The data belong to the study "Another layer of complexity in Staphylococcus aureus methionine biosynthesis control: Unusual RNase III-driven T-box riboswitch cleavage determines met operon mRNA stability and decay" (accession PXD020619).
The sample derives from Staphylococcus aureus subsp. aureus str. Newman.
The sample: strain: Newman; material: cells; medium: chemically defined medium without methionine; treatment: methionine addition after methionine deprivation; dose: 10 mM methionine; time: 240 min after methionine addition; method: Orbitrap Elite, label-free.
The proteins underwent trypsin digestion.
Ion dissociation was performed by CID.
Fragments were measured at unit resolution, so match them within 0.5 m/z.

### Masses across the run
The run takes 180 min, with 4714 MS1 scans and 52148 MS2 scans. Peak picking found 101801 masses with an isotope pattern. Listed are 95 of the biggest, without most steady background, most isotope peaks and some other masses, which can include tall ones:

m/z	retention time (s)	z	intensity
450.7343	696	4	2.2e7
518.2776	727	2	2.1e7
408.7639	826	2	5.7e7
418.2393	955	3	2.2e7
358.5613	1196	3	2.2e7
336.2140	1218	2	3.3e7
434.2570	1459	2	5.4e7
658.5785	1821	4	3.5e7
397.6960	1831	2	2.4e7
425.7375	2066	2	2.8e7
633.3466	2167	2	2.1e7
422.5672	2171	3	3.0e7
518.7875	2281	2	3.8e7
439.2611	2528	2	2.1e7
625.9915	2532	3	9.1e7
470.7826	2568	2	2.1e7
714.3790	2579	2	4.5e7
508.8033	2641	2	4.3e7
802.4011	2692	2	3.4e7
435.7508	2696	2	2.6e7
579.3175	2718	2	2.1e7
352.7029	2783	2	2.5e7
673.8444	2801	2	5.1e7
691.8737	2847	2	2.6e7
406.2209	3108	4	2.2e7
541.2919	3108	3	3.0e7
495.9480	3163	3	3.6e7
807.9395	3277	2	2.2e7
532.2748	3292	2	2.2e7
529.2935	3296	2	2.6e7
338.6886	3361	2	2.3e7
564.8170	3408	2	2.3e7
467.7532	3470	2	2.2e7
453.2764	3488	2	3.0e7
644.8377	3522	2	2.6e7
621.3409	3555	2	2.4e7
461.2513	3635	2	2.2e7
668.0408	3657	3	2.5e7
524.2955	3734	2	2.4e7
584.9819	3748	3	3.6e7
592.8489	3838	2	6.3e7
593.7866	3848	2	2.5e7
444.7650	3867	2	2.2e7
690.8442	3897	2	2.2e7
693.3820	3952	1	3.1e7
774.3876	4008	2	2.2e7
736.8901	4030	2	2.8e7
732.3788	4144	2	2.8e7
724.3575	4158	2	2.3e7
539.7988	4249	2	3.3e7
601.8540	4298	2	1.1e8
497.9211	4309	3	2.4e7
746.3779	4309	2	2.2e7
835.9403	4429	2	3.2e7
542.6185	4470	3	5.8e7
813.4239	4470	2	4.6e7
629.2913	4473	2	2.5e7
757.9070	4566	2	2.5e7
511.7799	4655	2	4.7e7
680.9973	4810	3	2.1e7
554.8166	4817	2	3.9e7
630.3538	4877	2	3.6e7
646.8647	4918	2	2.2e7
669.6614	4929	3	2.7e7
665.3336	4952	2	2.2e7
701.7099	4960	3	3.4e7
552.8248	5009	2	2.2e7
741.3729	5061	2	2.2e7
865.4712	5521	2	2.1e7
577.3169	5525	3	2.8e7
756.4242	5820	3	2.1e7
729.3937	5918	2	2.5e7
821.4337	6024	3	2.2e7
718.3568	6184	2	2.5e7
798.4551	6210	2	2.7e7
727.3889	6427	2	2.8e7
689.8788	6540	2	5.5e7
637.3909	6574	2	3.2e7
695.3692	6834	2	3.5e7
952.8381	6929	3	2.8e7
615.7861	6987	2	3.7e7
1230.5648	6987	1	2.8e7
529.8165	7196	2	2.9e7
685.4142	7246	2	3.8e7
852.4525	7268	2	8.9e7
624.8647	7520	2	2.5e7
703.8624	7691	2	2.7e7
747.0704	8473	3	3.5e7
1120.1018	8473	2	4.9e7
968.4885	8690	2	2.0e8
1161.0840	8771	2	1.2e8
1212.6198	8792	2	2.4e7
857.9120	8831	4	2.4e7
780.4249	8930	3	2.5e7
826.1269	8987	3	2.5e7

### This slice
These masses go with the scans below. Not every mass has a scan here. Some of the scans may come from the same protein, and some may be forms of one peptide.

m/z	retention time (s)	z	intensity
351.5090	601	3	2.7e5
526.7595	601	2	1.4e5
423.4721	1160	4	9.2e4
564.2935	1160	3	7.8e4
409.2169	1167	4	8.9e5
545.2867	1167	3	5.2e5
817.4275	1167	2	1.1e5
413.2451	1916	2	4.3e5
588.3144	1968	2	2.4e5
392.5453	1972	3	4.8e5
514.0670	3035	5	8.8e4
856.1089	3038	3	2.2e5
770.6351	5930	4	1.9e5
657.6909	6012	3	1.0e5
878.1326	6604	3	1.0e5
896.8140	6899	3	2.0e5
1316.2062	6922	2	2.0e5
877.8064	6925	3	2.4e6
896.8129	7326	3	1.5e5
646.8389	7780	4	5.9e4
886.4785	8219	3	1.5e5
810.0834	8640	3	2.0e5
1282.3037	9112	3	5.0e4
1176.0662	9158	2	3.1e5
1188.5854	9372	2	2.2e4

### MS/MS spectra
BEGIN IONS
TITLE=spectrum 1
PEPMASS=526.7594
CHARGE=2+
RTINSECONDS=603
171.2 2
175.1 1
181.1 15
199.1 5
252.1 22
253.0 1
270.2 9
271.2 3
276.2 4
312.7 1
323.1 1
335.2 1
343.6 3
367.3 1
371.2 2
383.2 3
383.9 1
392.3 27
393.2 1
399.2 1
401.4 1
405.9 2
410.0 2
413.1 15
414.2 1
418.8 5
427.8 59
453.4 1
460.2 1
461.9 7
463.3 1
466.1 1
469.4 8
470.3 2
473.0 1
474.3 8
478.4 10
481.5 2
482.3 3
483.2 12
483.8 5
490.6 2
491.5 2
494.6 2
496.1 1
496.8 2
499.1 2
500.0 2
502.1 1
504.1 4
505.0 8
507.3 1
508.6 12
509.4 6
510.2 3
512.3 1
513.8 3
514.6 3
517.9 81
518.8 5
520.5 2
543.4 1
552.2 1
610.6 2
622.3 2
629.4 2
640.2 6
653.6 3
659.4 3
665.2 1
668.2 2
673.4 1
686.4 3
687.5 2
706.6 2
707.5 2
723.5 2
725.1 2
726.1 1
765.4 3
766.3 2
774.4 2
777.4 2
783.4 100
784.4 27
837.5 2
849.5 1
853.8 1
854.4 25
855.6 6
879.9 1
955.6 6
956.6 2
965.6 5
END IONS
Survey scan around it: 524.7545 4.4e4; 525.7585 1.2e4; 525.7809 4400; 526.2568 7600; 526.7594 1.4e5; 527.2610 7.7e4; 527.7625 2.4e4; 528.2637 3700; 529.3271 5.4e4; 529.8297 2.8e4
Suggested sequence: PTAPGTDHTR - confident
Fragment assignments: 181.1 b2-H2O | 199.1 b2 | 252.1 b3-H2O | 270.2 b3 | 276.2 y2 | 392.3 y7^2+ | 413.1 y3 | 414.2 y3 isotope | 427.8 y8^2+ | 478.4 y9^2+ | 517.9 precursor-H2O^2+ | 629.4 y5 | 640.2 b7 | 686.4 y6 | 765.4 y7-H2O | 783.4 y7 | 784.4 y7 isotope | 854.4 y8 | 855.6 y8 isotope | 955.6 y9 | 956.6 y9 isotope

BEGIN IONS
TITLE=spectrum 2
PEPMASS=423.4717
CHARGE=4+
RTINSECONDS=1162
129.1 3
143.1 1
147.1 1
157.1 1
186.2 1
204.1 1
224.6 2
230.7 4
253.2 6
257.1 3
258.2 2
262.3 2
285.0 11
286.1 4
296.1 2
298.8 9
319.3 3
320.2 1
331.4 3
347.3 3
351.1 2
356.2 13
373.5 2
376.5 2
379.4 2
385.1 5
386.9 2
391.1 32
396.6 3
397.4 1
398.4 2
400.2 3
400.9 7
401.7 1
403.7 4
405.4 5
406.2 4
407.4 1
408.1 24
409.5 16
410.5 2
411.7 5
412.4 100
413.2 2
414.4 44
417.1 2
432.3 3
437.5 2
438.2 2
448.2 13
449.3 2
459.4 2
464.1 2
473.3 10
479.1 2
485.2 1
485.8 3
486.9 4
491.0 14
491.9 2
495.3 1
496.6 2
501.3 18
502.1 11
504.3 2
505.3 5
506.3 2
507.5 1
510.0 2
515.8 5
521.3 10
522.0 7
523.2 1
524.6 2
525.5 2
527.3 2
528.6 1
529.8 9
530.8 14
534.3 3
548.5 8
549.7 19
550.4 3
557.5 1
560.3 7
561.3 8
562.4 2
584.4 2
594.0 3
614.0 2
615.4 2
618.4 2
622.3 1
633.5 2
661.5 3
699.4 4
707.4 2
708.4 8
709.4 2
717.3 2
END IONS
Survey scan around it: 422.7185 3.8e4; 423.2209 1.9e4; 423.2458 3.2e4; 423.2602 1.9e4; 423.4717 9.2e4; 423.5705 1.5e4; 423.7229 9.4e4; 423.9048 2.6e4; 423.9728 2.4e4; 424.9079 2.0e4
Suggested sequence: TSNRHDYALK[+57.0215]PFGK - leaning
Fragment assignments: 298.8 b5^2+ | 351.1 y3 | 356.2 b6^2+ | 409.5 y7^2+ | 448.2 y4 | 449.3 y4 isotope | 473.3 b8^2+ | 491.0 y8^2+ | 529.8 b9^2+ | 530.8 y13^3+

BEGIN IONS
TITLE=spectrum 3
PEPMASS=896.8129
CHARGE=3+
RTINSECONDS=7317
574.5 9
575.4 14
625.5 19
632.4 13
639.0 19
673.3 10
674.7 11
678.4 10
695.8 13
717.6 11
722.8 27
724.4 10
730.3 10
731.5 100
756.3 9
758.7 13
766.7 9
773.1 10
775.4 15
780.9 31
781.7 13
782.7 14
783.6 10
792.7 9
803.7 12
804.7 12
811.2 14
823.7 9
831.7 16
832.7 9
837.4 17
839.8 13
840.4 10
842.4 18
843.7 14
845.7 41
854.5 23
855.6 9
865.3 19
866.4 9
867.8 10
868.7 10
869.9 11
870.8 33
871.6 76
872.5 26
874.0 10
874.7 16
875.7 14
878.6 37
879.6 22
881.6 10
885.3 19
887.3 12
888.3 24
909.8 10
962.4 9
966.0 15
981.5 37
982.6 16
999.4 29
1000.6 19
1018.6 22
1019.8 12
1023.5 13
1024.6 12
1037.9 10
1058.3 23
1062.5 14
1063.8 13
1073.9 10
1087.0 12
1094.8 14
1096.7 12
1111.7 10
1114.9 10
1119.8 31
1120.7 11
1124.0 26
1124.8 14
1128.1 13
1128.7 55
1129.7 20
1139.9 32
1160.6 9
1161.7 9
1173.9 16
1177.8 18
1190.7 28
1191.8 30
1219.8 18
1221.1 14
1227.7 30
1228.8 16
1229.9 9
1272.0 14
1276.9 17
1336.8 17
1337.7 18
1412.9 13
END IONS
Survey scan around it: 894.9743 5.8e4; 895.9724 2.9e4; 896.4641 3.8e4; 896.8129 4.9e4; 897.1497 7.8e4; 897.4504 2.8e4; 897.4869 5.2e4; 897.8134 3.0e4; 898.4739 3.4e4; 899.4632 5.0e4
Suggested sequence: [+57.0215]-LGLGNIDKLPVVNAVEQPEAYYTK - tentative; or LGLGNIDK[+57.0215]LPVVNAVEQPEAYYTK - doubtful
The doubt is over which residue is modified.
Fragment assignments for the leading candidate: 574.5 y4 | 625.5 b6 | 639.0 b12^2+ | 731.5 b14^2+ | 780.9 b15^2+ | 845.7 b16^2+ | 854.5 y15^2+ or y7-NH3 | 868.7 b8 | 871.6 y7 | 872.5 y7 isotope | 909.8 b17^2+ | 981.5 b9 or y8-H2O | 1058.3 b20^2+ | 1128.7 y9 | 1129.7 y9 isotope | 1139.9 b21^2+ | 1177.8 b11 | 1227.7 y10 | 1228.8 y10 isotope | 1272.0 b23^2+ | 1276.9 b12 | 1412.9 y12

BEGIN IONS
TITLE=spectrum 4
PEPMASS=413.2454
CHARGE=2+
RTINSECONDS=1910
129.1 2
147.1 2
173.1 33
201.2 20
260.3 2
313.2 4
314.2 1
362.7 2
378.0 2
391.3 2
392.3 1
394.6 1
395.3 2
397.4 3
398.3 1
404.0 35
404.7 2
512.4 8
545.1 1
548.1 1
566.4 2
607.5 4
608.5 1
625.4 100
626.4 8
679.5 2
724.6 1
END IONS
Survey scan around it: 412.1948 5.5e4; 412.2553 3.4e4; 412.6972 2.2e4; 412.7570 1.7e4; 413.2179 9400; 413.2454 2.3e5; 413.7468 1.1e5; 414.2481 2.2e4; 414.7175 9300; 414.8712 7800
Suggested sequence: TVLDHLK - confident
Fragment assignments: 147.1 y1 | 173.1 a2 | 201.2 b2 | 260.3 y2 | 313.2 y5^2+ | 362.7 y6^2+ | 397.4 y3 | 404.0 precursor-H2O^2+ | 512.4 y4 | 566.4 b5 | 607.5 y5-H2O | 608.5 y5-H2O isotope | 625.4 y5 | 626.4 y5 isotope | 679.5 b6

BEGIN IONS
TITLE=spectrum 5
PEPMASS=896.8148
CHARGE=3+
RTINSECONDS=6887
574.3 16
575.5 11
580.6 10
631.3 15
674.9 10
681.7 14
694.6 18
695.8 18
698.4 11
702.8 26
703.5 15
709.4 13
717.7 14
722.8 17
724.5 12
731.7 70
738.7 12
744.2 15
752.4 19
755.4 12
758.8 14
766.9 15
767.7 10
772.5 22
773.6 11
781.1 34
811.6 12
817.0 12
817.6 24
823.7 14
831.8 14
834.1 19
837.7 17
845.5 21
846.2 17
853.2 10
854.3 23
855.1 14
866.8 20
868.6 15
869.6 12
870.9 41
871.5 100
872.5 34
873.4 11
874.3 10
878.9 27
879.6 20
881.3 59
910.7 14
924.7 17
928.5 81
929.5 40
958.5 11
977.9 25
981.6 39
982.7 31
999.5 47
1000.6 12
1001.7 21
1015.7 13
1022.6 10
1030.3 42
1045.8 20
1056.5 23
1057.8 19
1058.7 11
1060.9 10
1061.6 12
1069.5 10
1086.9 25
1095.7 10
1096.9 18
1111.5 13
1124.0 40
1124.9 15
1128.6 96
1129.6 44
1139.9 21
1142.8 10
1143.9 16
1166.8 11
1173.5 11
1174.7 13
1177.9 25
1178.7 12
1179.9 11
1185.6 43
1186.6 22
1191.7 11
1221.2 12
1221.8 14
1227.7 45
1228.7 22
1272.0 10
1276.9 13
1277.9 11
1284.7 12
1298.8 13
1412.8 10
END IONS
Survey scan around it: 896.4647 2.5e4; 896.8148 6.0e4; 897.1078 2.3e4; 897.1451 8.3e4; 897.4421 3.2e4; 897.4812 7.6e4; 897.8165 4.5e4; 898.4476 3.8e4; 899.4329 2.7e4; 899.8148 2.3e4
Suggested sequence: LGLGNIDK[+57.0215]LPVVNAVEQPEAYYTK - tentative; or LGLGNID[+57.0215]KLPVVNAVEQPEAYYTK - doubtful; or [+57.0215]-LGLGNIDKLPVVNAVEQPEAYYTK - doubtful
The doubt is over which residue is modified.
Fragment assignments for the leading candidate: 574.3 y4 | 731.7 b14^2+ | 781.1 b15^2+ | 868.6 b8 | 871.5 y7 | 872.5 y7 isotope | 981.6 b9 | 982.7 b9 isotope | 999.5 y8 | 1000.6 y8 isotope | 1022.6 b19^2+ | 1128.6 y9 | 1129.6 y9 isotope | 1139.9 b21^2+ | 1174.7 y20^2+ | 1177.9 b11 | 1178.7 b11 isotope | 1221.2 b22^2+ | 1227.7 y10 | 1228.7 y10 isotope | 1272.0 b23^2+ | 1276.9 b12 | 1277.9 b12 isotope | 1298.8 y11 | 1412.8 y12

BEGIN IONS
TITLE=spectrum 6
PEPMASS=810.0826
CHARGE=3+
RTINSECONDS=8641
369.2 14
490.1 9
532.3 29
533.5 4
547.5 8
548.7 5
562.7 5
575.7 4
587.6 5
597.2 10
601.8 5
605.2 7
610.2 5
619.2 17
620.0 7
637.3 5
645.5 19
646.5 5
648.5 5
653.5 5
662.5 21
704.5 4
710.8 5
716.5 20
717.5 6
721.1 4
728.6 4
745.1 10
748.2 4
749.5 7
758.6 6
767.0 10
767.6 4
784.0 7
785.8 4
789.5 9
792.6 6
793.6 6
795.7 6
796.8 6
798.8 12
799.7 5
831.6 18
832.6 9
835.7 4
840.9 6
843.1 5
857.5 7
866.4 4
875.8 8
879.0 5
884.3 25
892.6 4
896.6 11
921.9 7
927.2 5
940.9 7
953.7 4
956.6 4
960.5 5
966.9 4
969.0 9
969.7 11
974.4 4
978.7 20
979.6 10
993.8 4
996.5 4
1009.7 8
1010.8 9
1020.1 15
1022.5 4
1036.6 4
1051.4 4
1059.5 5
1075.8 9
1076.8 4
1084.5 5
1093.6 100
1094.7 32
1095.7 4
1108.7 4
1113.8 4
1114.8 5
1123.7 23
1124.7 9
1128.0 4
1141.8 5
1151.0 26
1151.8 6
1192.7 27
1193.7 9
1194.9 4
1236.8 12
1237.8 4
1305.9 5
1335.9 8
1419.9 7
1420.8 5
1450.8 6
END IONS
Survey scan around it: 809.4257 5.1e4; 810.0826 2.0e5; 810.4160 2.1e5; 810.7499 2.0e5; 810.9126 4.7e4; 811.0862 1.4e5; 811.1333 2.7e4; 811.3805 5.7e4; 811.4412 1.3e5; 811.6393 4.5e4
Suggested sequence: KDFTGISFLNLVDFDALYGHR - confident
Fragment assignments: 490.1 y8^2+ | 532.3 y4 or b5-NH3 | 597.2 y10^2+ | 619.2 b11^2+ | 645.5 y5 | 646.5 y5 isotope | 653.5 y11^2+ | 662.5 b6 | 716.5 y6 | 717.5 y6 isotope | 749.5 b7 | 767.0 y13^2+ | 831.6 y7 | 832.6 y7 isotope | 884.3 y15^2+ | 892.6 b16^2+ | 896.6 b8 | 969.0 y17^2+ | 978.7 y8 | 979.6 y8 isotope | 1009.7 b9 | 1010.8 y18-H2O^2+ | 1093.6 y9 | 1094.7 y9 isotope | 1123.7 b10 | 1124.7 b10 isotope | 1151.0 y20^2+ | 1192.7 y10 | 1193.7 y10 isotope | 1236.8 b11 | 1237.8 b11 isotope | 1305.9 y11 | 1335.9 b12 | 1419.9 y12 | 1420.8 y12 isotope | 1450.8 b13

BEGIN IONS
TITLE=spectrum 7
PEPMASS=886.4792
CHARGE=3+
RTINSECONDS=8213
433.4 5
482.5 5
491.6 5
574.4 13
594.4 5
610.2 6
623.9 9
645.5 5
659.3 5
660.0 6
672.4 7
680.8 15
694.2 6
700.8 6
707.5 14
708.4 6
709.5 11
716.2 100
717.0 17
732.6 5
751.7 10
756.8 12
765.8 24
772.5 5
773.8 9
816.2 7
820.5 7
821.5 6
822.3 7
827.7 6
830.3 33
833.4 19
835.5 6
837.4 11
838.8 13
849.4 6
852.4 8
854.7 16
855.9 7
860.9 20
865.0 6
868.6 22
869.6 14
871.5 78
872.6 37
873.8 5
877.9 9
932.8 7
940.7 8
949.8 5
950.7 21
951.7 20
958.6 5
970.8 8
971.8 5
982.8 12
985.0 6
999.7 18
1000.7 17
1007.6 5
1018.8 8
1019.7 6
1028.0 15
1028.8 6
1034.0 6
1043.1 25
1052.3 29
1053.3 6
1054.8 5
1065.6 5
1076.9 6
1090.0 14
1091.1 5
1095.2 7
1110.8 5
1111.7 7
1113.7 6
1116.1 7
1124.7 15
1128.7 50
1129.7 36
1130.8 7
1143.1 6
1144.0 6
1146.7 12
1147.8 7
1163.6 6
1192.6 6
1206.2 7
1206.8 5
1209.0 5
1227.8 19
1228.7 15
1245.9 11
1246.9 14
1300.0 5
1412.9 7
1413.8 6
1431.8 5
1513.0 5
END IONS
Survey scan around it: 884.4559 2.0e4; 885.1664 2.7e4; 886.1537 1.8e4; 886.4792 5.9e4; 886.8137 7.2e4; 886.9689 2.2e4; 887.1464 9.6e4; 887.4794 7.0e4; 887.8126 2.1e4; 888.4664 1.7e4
Suggested sequence: [+26.0157]-LGLGNIDKLPVVNAVEQPEAYYTK - tentative
Fragment assignments: 574.4 y4 | 594.4 b6 | 623.9 b12^2+ | 645.5 y5 | 680.8 b13^2+ | 709.5 b7 | 716.2 b14^2+ | 756.8 y13^2+ or b15-H2O^2+ | 765.8 b15^2+ | 830.3 b16^2+ | 854.7 y15^2+ | 871.5 y7 | 872.6 y7 isotope | 932.8 b9-H2O | 950.7 b9 | 999.7 y8 | 1043.1 b20^2+ | 1128.7 y9 | 1129.7 y9 isotope | 1227.8 y10 | 1228.7 y10 isotope | 1245.9 b12 | 1513.0 b15-NH3

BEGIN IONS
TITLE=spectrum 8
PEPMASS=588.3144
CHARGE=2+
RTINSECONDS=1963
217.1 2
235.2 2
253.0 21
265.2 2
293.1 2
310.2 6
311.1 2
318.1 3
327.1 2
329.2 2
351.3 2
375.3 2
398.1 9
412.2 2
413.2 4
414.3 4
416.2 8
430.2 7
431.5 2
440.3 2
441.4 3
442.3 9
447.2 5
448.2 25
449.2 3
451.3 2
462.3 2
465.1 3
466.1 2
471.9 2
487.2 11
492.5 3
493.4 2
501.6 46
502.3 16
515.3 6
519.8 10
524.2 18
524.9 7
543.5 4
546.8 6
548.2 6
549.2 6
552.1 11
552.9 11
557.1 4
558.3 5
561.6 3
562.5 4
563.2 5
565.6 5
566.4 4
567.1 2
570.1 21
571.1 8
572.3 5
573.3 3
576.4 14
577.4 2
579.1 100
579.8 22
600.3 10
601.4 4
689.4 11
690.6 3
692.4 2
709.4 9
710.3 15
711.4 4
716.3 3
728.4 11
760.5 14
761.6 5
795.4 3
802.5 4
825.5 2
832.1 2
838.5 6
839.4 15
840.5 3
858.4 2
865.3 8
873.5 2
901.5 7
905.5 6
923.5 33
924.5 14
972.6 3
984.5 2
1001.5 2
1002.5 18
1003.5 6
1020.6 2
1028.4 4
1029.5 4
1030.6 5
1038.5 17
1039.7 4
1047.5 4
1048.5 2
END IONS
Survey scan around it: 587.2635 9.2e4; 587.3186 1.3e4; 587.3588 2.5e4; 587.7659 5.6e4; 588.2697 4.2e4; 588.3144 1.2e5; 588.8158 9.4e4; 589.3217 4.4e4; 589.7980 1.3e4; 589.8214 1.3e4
Suggested sequence: HDYALKPFGK - confident
Fragment assignments: 253.0 b2 | 351.3 y3 | 398.1 b3-H2O | 416.2 b3 | 430.2 y4-H2O | 448.2 y4 | 449.2 y4 isotope | 487.2 b4 | 519.8 y9^2+ | 576.4 y5 | 577.4 y5 isotope | 579.1 precursor-H2O^2+ | 600.3 b5 | 601.4 b5 isotope | 689.4 y6 | 690.6 y6 isotope | 710.3 b6-H2O | 728.4 b6 | 760.5 y7 | 761.6 y7 isotope | 825.5 b7 | 923.5 y8 | 924.5 y8 isotope | 972.6 b8 | 1001.5 a9 | 1038.5 y9

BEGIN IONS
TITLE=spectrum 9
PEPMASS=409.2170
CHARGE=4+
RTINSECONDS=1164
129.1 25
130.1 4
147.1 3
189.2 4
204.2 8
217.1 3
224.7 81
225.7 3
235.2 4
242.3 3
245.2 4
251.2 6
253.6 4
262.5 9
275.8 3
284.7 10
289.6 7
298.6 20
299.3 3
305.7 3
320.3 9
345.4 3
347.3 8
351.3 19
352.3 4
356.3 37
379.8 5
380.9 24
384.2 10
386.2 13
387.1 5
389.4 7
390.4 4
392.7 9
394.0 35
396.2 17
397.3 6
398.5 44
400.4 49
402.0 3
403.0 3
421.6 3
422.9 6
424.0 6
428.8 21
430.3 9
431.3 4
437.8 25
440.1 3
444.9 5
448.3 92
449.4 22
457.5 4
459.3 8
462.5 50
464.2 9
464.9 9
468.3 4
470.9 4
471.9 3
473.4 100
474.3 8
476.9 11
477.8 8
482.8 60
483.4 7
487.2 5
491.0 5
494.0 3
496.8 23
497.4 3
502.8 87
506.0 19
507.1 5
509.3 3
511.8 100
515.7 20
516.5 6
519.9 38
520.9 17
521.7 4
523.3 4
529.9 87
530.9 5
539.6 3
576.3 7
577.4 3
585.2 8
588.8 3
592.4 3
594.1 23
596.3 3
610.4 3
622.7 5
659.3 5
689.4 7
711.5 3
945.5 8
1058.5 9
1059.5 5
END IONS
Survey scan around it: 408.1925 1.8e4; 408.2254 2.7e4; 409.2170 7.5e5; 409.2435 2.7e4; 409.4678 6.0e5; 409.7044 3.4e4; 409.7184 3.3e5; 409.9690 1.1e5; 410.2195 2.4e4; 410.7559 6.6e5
Relative to scan 8, the neutral mass is about 458.22 Da heavier. Shared peaks include scan 8's y3, y4, y5, y6 and y9^2+. Moved by the same mass: that scan's b4 to 945.5 (b8 here), b5 to 1058.5 (b9 here).
Suggested sequence: TSNRHDYALKPFGK - confident
Fragment assignments: 129.1 y1-H2O | 147.1 y1 | 189.2 b2 | 204.2 y2 | 224.7 y4^2+ | 298.6 b5^2+ | 351.3 y3 | 352.3 y3 isotope | 356.3 b6^2+ | 380.9 y7^2+ | 392.7 y10^3+ | 428.8 b7-H2O^2+ or b11^3+ | 430.3 y4-H2O | 431.3 y4-H2O isotope | 437.8 b7^2+ | 448.3 y4 | 449.4 y4 isotope | 459.3 b4 | 462.5 y8^2+ | 464.2 b8-H2O^2+ | 473.4 b8^2+ | 482.8 y12^3+ | 496.8 b13^3+ | 511.8 y13^3+ | 519.9 y9^2+ | 529.9 b9^2+ | 576.3 y5 | 577.4 y5 isotope | 594.1 b10^2+ | 596.3 b5 | 689.4 y6 | 945.5 b8 | 1058.5 b9 | 1059.5 b9 isotope

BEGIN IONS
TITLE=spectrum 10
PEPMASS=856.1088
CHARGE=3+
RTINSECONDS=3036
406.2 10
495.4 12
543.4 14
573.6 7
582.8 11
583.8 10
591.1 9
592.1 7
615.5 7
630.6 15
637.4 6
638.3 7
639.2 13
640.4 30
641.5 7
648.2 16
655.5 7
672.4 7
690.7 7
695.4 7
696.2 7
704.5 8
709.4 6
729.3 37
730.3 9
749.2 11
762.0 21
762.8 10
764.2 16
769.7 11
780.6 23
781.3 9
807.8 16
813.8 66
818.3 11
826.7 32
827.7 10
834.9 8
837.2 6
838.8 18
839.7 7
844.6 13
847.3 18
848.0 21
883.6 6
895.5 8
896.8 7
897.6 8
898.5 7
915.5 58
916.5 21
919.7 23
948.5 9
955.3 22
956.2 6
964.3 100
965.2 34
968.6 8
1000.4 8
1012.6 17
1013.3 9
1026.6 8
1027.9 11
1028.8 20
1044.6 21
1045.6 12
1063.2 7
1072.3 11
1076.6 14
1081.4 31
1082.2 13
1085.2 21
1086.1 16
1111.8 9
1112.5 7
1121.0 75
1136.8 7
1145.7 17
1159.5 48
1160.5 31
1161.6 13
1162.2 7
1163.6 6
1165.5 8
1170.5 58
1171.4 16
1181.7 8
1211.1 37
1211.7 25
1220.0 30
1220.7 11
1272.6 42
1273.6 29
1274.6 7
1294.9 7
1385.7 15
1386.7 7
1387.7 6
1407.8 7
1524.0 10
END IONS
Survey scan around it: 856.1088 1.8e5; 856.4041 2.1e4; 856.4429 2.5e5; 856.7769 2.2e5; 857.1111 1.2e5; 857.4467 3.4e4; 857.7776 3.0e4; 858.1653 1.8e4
Suggested sequence: KVVANKPASGTQIIDEWGEHQMK - confident
Fragment assignments: 406.2 y3 | 543.4 y4 | 640.4 b6 | 641.5 b6 isotope | 648.2 b13^2+ | 672.4 y5 | 695.4 b14-H2O^2+ | 704.5 b14^2+ | 729.3 y6 | 730.3 y6 isotope | 762.0 b15^2+ | 780.6 y21^3+ or a8 | 813.8 y22^3+ | 826.7 b16^2+ | 895.5 b9 | 915.5 y7 or y16^2+ | 919.7 b17^2+ | 964.3 y17^2+ | 1012.6 b19^2+ | 1027.9 y18^2+ | 1044.6 y8 | 1045.6 y8 isotope | 1072.3 b20-H2O^2+ | 1081.4 b20^2+ | 1085.2 y19^2+ | 1121.0 y20^2+ | 1159.5 y9 | 1160.5 y9 isotope | 1163.6 b12-H2O | 1170.5 y21^2+ | 1181.7 b12 | 1211.1 b22^2+ | 1220.0 y22^2+ | 1272.6 y10 | 1273.6 y10 isotope | 1294.9 b13 | 1385.7 y11 | 1386.7 y11 isotope | 1407.8 b14

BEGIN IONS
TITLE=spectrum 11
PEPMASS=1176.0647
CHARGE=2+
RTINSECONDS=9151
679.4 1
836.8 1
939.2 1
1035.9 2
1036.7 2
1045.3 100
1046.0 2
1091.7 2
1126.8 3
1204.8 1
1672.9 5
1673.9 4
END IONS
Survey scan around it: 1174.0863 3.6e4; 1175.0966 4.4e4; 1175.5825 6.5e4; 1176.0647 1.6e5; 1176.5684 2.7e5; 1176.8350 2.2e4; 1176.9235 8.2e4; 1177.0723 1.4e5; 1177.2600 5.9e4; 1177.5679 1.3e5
Suggested sequence: VYPN[+0.9840]GFPEELIQQIEEMTGR - fairly confident
Fragment assignments: 679.4 b6 | 1045.3 y18^2+ | 1091.7 y9 | 1126.8 y19^2+ | 1672.9 y14 | 1673.9 y14 isotope

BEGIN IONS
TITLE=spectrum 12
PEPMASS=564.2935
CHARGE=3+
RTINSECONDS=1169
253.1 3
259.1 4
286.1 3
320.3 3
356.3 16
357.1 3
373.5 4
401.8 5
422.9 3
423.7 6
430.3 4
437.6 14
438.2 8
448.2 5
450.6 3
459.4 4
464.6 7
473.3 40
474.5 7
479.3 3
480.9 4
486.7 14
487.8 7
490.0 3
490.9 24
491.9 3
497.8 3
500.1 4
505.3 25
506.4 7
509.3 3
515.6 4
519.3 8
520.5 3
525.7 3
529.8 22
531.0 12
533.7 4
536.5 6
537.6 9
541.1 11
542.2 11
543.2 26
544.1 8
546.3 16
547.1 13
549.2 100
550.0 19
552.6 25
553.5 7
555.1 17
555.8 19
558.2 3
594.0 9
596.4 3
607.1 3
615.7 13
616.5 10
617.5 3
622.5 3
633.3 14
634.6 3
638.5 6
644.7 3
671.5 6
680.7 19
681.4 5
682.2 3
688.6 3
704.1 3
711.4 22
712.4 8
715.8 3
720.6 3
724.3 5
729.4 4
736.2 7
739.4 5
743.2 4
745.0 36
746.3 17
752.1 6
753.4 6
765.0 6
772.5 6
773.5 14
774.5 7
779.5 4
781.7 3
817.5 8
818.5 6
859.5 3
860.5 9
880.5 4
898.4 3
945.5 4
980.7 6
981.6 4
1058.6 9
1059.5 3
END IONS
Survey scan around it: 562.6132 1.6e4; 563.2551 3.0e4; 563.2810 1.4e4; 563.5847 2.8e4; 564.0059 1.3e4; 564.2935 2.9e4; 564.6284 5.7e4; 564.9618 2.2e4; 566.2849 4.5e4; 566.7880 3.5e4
Suggested sequence: not identified

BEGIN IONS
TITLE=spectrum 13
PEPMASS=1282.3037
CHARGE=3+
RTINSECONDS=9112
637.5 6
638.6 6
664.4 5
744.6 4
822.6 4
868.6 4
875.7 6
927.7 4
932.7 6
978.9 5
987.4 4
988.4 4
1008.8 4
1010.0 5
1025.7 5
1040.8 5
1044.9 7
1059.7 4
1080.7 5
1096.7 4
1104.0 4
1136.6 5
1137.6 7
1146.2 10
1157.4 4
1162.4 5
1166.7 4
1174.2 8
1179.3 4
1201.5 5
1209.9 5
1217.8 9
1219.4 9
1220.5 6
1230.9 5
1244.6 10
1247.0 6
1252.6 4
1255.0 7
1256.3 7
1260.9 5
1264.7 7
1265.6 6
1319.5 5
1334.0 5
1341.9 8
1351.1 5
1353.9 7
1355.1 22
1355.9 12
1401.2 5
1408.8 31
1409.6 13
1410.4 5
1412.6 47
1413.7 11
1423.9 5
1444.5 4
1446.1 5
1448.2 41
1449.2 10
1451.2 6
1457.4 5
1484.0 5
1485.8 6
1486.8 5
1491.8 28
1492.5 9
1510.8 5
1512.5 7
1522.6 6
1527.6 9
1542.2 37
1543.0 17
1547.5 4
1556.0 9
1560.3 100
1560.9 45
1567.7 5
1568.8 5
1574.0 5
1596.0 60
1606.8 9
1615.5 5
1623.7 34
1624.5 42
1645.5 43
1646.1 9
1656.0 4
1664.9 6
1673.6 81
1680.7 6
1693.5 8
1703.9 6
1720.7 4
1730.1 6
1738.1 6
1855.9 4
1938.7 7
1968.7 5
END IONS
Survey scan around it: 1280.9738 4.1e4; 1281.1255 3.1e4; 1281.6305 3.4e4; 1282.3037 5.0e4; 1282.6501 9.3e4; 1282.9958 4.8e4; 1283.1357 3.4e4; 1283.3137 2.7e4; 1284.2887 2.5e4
Suggested sequence: TGDLIVYTSADPVLQ[+0.9840]IAAHEDIIPLEELYDIC[+57.0215]EK - doubtful
Fragment assignments: 664.4 y5 | 1136.6 b11 | 1219.4 b23^2+ | 1355.1 y23^2+ | 1408.8 y11 | 1409.6 y11 isotope | 1412.6 y24^2+ | 1448.2 y25^2+ | 1491.8 y26^2+ | 1542.2 y27^2+ | 1623.7 y28^2+ | 1673.6 y29^2+

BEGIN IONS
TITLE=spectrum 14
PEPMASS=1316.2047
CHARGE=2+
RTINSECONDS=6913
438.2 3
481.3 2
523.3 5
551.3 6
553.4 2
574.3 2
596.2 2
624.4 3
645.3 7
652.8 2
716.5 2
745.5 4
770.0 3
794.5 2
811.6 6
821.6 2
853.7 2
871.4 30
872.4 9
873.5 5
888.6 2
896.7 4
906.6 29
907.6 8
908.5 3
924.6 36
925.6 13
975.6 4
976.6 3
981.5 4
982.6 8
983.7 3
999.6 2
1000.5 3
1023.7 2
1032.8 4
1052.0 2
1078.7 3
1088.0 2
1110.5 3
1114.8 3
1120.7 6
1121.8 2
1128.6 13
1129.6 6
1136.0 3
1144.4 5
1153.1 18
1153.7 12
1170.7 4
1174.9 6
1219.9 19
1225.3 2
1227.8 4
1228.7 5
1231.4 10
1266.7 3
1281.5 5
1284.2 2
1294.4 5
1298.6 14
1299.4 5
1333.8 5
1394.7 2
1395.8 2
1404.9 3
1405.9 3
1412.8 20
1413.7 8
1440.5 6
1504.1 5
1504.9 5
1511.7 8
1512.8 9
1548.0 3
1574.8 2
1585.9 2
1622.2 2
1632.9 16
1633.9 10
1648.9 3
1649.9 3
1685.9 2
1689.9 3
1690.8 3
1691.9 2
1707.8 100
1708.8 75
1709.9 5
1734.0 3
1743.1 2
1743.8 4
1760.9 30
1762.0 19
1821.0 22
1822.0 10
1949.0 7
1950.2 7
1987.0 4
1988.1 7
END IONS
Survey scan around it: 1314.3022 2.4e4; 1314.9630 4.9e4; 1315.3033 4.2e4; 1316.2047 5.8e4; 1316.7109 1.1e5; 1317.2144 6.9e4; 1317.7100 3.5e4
Suggested sequence: LGLGNIDKLPVVNAVEQPEAYYTK - confident
Fragment assignments: 438.2 b5-NH3 | 551.3 b6-NH3 | 574.3 y4 | 645.3 y5 | 794.5 b8-NH3 | 811.6 b8 | 871.4 y7 | 872.4 y7 isotope | 906.6 b9-H2O | 924.6 b9 | 925.6 b9 isotope | 981.5 y8-H2O | 982.6 y8-NH3 | 983.7 y8-NH3 isotope | 999.6 y8 | 1110.5 y9-H2O | 1120.7 b11 | 1121.8 b11 isotope | 1128.6 y9 | 1129.6 y9 isotope | 1219.9 b12 | 1231.4 y22^2+ | 1298.6 y11 | 1333.8 b13 | 1394.7 y12-H2O | 1404.9 b14 | 1405.9 b14 isotope | 1412.8 y12 | 1413.7 y12 isotope | 1511.7 y13 | 1512.8 y13 isotope | 1632.9 b16 | 1633.9 b16 isotope | 1689.9 y15-H2O | 1707.8 y15 | 1708.8 y15 isotope | 1743.1 b17-H2O | 1760.9 b17 | 1762.0 b17 isotope | 1821.0 y16 | 1822.0 y16 isotope | 1949.0 y17 | 1950.2 y17 isotope | 1987.0 b19

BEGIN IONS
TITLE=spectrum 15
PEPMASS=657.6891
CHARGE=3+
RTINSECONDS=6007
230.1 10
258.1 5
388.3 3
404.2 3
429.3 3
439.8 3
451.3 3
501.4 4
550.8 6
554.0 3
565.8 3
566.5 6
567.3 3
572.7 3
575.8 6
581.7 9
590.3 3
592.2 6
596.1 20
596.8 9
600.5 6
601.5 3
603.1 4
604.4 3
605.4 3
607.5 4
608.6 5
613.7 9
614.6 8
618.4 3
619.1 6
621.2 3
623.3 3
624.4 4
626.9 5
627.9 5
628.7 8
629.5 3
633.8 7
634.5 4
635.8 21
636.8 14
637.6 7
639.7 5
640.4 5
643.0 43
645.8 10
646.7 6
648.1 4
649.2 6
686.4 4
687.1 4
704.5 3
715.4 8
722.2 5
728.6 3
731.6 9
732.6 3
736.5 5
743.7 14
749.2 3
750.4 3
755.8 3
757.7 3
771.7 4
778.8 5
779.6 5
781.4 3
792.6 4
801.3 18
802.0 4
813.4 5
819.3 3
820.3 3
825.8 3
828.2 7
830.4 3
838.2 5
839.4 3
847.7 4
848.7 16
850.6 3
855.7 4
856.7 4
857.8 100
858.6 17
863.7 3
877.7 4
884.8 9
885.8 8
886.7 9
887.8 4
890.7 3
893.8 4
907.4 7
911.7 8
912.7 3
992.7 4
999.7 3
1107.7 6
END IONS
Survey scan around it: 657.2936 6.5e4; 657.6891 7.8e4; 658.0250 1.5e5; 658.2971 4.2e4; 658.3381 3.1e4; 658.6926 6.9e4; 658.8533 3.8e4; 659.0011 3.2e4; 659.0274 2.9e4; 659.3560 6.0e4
Suggested sequence: [+57.0215]-TVLDHLKDGGYDVIAIGK - leaning
Fragment assignments: 230.1 a2 | 258.1 b2 | 388.3 y4 | 501.4 y5 | 600.5 y6 | 623.3 b5 | 628.7 b11^2+ | 715.4 y7 | 743.7 y14^2+ | 801.3 y15^2+ | 857.8 y16^2+ | 884.8 b16^2+ | 992.7 y10 | 1107.7 y11

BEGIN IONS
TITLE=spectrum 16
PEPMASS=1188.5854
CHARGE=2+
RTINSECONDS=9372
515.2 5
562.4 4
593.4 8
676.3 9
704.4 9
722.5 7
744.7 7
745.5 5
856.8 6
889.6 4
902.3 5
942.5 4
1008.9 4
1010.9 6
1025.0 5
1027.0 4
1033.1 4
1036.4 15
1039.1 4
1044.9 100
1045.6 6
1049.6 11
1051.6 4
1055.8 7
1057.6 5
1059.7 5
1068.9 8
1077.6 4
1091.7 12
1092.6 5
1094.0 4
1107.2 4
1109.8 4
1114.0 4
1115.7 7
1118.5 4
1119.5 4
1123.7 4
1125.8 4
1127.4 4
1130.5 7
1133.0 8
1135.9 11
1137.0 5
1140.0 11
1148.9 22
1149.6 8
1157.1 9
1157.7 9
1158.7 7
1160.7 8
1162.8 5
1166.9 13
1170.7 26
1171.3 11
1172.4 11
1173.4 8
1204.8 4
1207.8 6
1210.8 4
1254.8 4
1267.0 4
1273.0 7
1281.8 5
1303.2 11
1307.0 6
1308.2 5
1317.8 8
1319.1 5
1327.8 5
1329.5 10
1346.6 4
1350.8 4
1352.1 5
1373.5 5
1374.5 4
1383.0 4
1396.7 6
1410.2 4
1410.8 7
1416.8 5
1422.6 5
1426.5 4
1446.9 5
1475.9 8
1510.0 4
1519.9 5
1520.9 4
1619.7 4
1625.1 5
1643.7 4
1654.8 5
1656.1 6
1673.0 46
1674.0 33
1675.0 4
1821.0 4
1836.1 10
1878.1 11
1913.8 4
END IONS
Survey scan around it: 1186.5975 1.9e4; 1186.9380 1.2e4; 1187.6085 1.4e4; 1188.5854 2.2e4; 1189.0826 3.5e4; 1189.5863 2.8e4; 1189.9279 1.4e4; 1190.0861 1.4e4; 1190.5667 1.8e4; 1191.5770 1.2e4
Suggested sequence: [+26.0157]-VYPNGFPEELIQQIEEMTGR - tentative
Fragment assignments: 593.4 y5 | 676.3 a6 | 704.4 b6 | 722.5 y6 | 1044.9 y18^2+ | 1059.7 b9 | 1091.7 y9 | 1092.6 y9 isotope | 1204.8 y10 | 1317.8 y11 | 1396.7 b12-NH3 | 1446.9 y12 | 1673.0 y14 | 1674.0 y14 isotope

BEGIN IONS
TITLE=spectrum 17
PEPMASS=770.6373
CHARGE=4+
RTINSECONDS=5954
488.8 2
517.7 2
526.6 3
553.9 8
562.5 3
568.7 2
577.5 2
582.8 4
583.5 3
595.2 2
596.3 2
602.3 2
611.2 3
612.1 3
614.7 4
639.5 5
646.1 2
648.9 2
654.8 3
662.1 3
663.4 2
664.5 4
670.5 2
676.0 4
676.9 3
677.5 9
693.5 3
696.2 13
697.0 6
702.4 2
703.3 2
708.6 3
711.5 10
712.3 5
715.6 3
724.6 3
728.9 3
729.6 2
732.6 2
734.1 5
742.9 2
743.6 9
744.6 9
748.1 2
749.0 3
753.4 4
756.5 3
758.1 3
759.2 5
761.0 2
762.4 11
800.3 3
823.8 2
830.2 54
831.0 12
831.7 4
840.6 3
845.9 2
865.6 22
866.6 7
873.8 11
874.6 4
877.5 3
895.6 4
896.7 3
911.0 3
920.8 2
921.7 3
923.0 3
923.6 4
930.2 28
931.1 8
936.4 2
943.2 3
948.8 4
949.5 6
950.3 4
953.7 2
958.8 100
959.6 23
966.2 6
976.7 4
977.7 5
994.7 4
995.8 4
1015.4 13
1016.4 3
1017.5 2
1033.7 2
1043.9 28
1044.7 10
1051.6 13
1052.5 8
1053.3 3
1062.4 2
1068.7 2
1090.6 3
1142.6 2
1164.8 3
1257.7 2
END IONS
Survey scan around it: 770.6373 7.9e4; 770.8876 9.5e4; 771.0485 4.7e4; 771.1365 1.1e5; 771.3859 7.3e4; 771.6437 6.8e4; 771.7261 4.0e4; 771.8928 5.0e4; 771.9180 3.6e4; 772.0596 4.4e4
Suggested sequence: VHLIVMDSVGIGEAPDAADFKDEGSHTLR - confident
Fragment assignments: 693.5 b6 | 696.2 y20^3+ | 711.5 b14^2+ | 830.2 y15^2+ | 865.6 y16^2+ | 895.6 b8 | 930.2 y17^2+ | 958.8 y18^2+ | 1015.4 y19^2+ | 1043.9 y20^2+ | 1051.6 b10 | 1052.5 b10 isotope

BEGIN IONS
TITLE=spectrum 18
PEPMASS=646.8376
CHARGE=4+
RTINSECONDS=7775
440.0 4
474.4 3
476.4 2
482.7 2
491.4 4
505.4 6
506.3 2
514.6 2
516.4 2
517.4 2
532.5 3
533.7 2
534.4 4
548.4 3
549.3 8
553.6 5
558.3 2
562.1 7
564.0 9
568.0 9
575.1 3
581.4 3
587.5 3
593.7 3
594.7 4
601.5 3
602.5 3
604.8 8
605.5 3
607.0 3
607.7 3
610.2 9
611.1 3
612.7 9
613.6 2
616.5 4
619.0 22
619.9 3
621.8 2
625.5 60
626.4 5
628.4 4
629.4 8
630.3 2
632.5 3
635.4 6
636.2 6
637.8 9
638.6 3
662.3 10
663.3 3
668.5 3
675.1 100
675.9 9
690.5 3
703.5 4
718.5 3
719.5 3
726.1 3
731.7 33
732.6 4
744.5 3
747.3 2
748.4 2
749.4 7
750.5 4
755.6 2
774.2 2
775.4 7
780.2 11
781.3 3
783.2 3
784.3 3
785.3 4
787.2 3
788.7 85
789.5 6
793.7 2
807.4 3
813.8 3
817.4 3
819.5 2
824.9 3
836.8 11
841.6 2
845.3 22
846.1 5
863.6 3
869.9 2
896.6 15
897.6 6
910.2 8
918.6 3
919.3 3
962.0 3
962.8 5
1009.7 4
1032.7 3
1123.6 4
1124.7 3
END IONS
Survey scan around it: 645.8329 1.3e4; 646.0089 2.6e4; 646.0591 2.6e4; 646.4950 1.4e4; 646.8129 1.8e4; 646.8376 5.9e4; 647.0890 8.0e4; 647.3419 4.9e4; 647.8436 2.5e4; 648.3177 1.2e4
Relative to scan 6, this peptide measures about 156.10 Da heavier. Shared peaks include scan 6's b6, b7, b8, b10 and b11^2+. Shifted by that mass, divided by the ion's charge: that scan's y8^2+ to 568.0 (y9^2+ here), y10^2+ to 675.1 (y11^2+ here), y11^2+ to 731.7 (y12^2+ here), y13^2+ to 845.3 (y14^2+ here).
Suggested sequence: KDFTGISFLNLVDFDALYGHRR - confident
Fragment assignments: 549.3 b5 | 564.0 y14^3+ | 568.0 y9^2+ | 612.7 y15^3+ | 619.0 b11^2+ | 625.5 y10^2+ | 662.3 b6 | 663.3 b6 isotope | 675.1 y11^2+ | 731.7 y12^2+ | 749.4 b7 | 750.5 b7 isotope | 788.7 y13^2+ | 845.3 y14^2+ | 896.6 b8 | 897.6 b8 isotope | 1123.6 b10 | 1124.7 b10 isotope

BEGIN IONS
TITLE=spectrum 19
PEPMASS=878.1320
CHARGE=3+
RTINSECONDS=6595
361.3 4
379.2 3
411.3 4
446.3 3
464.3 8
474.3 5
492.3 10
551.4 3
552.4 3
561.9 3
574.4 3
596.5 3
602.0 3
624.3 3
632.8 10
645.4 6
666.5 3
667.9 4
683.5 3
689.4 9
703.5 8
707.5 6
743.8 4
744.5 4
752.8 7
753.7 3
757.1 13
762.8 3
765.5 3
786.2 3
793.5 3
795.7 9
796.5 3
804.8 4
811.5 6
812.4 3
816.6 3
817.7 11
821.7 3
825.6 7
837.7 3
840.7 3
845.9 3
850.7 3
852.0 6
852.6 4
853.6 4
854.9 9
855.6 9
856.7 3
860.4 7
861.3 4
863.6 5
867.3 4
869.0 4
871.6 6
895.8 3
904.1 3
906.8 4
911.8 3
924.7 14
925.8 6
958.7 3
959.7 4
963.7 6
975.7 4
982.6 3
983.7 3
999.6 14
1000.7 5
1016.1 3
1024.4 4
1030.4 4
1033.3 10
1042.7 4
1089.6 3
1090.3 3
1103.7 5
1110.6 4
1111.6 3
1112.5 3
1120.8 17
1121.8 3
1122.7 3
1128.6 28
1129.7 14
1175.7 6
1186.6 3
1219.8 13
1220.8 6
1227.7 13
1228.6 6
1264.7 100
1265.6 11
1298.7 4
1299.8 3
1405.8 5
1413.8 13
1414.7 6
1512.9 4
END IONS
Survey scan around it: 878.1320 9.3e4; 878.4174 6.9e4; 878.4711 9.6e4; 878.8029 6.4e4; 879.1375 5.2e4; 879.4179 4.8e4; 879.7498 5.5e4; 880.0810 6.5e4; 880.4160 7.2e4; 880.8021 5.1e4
Relative to scan 14, the neutral mass is about 0.98 Da heavier. Shared peaks include that scan's b11, b12, y4, y5, y7, y8, y9 and y11.
Suggested sequence: LGLGNIDKLPVVN[+0.9840]AVEQPEAYYTK - confident
Fragment assignments: 411.3 y3 | 574.4 y4 | 645.4 y5 | 666.5 b7-NH3 | 683.5 b7 | 689.4 y18^3+ | 703.5 b14^2+ | 707.5 y12^2+ | 757.1 y13^2+ | 811.5 b8 | 812.4 b8 isotope | 817.7 b16^2+ | 854.9 y15^2+ | 871.6 y7 | 924.7 b9 | 925.8 b9 isotope | 975.7 y17^2+ | 982.6 y8-NH3 | 983.7 y8-NH3 isotope | 999.6 y8 | 1000.7 y8 isotope | 1033.3 y18^2+ | 1110.6 y9-H2O | 1120.8 b11 | 1121.8 b11 isotope | 1128.6 y9 | 1129.7 y9 isotope | 1219.8 b12 | 1220.8 b12 isotope | 1227.7 y10 | 1228.6 y10 isotope | 1298.7 y11 | 1299.8 y11 isotope | 1413.8 y12 | 1414.7 y12 isotope

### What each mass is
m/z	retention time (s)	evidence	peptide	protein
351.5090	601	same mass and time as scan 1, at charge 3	PTAPGTDHTR	deoB
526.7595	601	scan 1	PTAPGTDHTR	deoB
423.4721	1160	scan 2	TSNRHDYALK[+57.0215]PFGK (uncertain)	deoB, if the peptide is right
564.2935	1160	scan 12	not assigned	-
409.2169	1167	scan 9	TSNRHDYALKPFGK	deoB
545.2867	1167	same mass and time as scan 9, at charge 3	TSNRHDYALKPFGK	deoB
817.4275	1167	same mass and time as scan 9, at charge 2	TSNRHDYALKPFGK	deoB
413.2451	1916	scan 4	TVLDHLK	deoB
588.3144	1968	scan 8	HDYALKPFGK	deoB
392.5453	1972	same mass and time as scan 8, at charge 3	HDYALKPFGK	deoB
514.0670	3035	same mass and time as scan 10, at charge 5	KVVANKPASGTQIIDEWGEHQMK	deoB
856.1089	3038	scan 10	KVVANKPASGTQIIDEWGEHQMK	deoB
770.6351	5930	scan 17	VHLIVMDSVGIGEAPDAADFKDEGSHTLR	deoB
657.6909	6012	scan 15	[+57.0215]-TVLDHLKDGGYDVIAIGK (uncertain)	deoB, if the peptide is right
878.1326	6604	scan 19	LGLGNIDKLPVVN[+0.9840]AVEQPEAYYTK	deoB
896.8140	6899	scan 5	LGLGNIDK[+57.0215]LPVVNAVEQPEAYYTK (only a guess)	deoB, if the peptide is right
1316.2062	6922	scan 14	LGLGNIDKLPVVNAVEQPEAYYTK	deoB
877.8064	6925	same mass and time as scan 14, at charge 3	LGLGNIDKLPVVNAVEQPEAYYTK	deoB
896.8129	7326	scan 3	[+57.0215]-LGLGNIDKLPVVNAVEQPEAYYTK (only a guess)	deoB, if the peptide is right
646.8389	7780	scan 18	KDFTGISFLNLVDFDALYGHRR	deoB
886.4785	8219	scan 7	[+26.0157]-LGLGNIDKLPVVNAVEQPEAYYTK (uncertain)	deoB, if the peptide is right
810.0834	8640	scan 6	KDFTGISFLNLVDFDALYGHR	deoB
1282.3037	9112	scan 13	TGDLIVYTSADPVLQ[+0.9840]IAAHEDIIPLEELYDIC[+57.0215]EK (only a guess)	deoB, if the peptide is right
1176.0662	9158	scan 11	VYPN[+0.9840]GFPEELIQQIEEMTGR	deoB
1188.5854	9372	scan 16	[+26.0157]-VYPNGFPEELIQQIEEMTGR (only a guess)	deoB, if the peptide is right

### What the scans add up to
- Scans 1, 4, 6, 8, 9, 10, 11, 14, 17, 18 and 19: 10 peptides of Phosphopentomutase (deoB, A6QDC3). These scans cover residues 8-36, 52-75, 103-145, 209-229, 272-293 and 332-341 of its 392 residues. Scans 2, 3, 5, 7, 13, 15 and 16 may belong here too.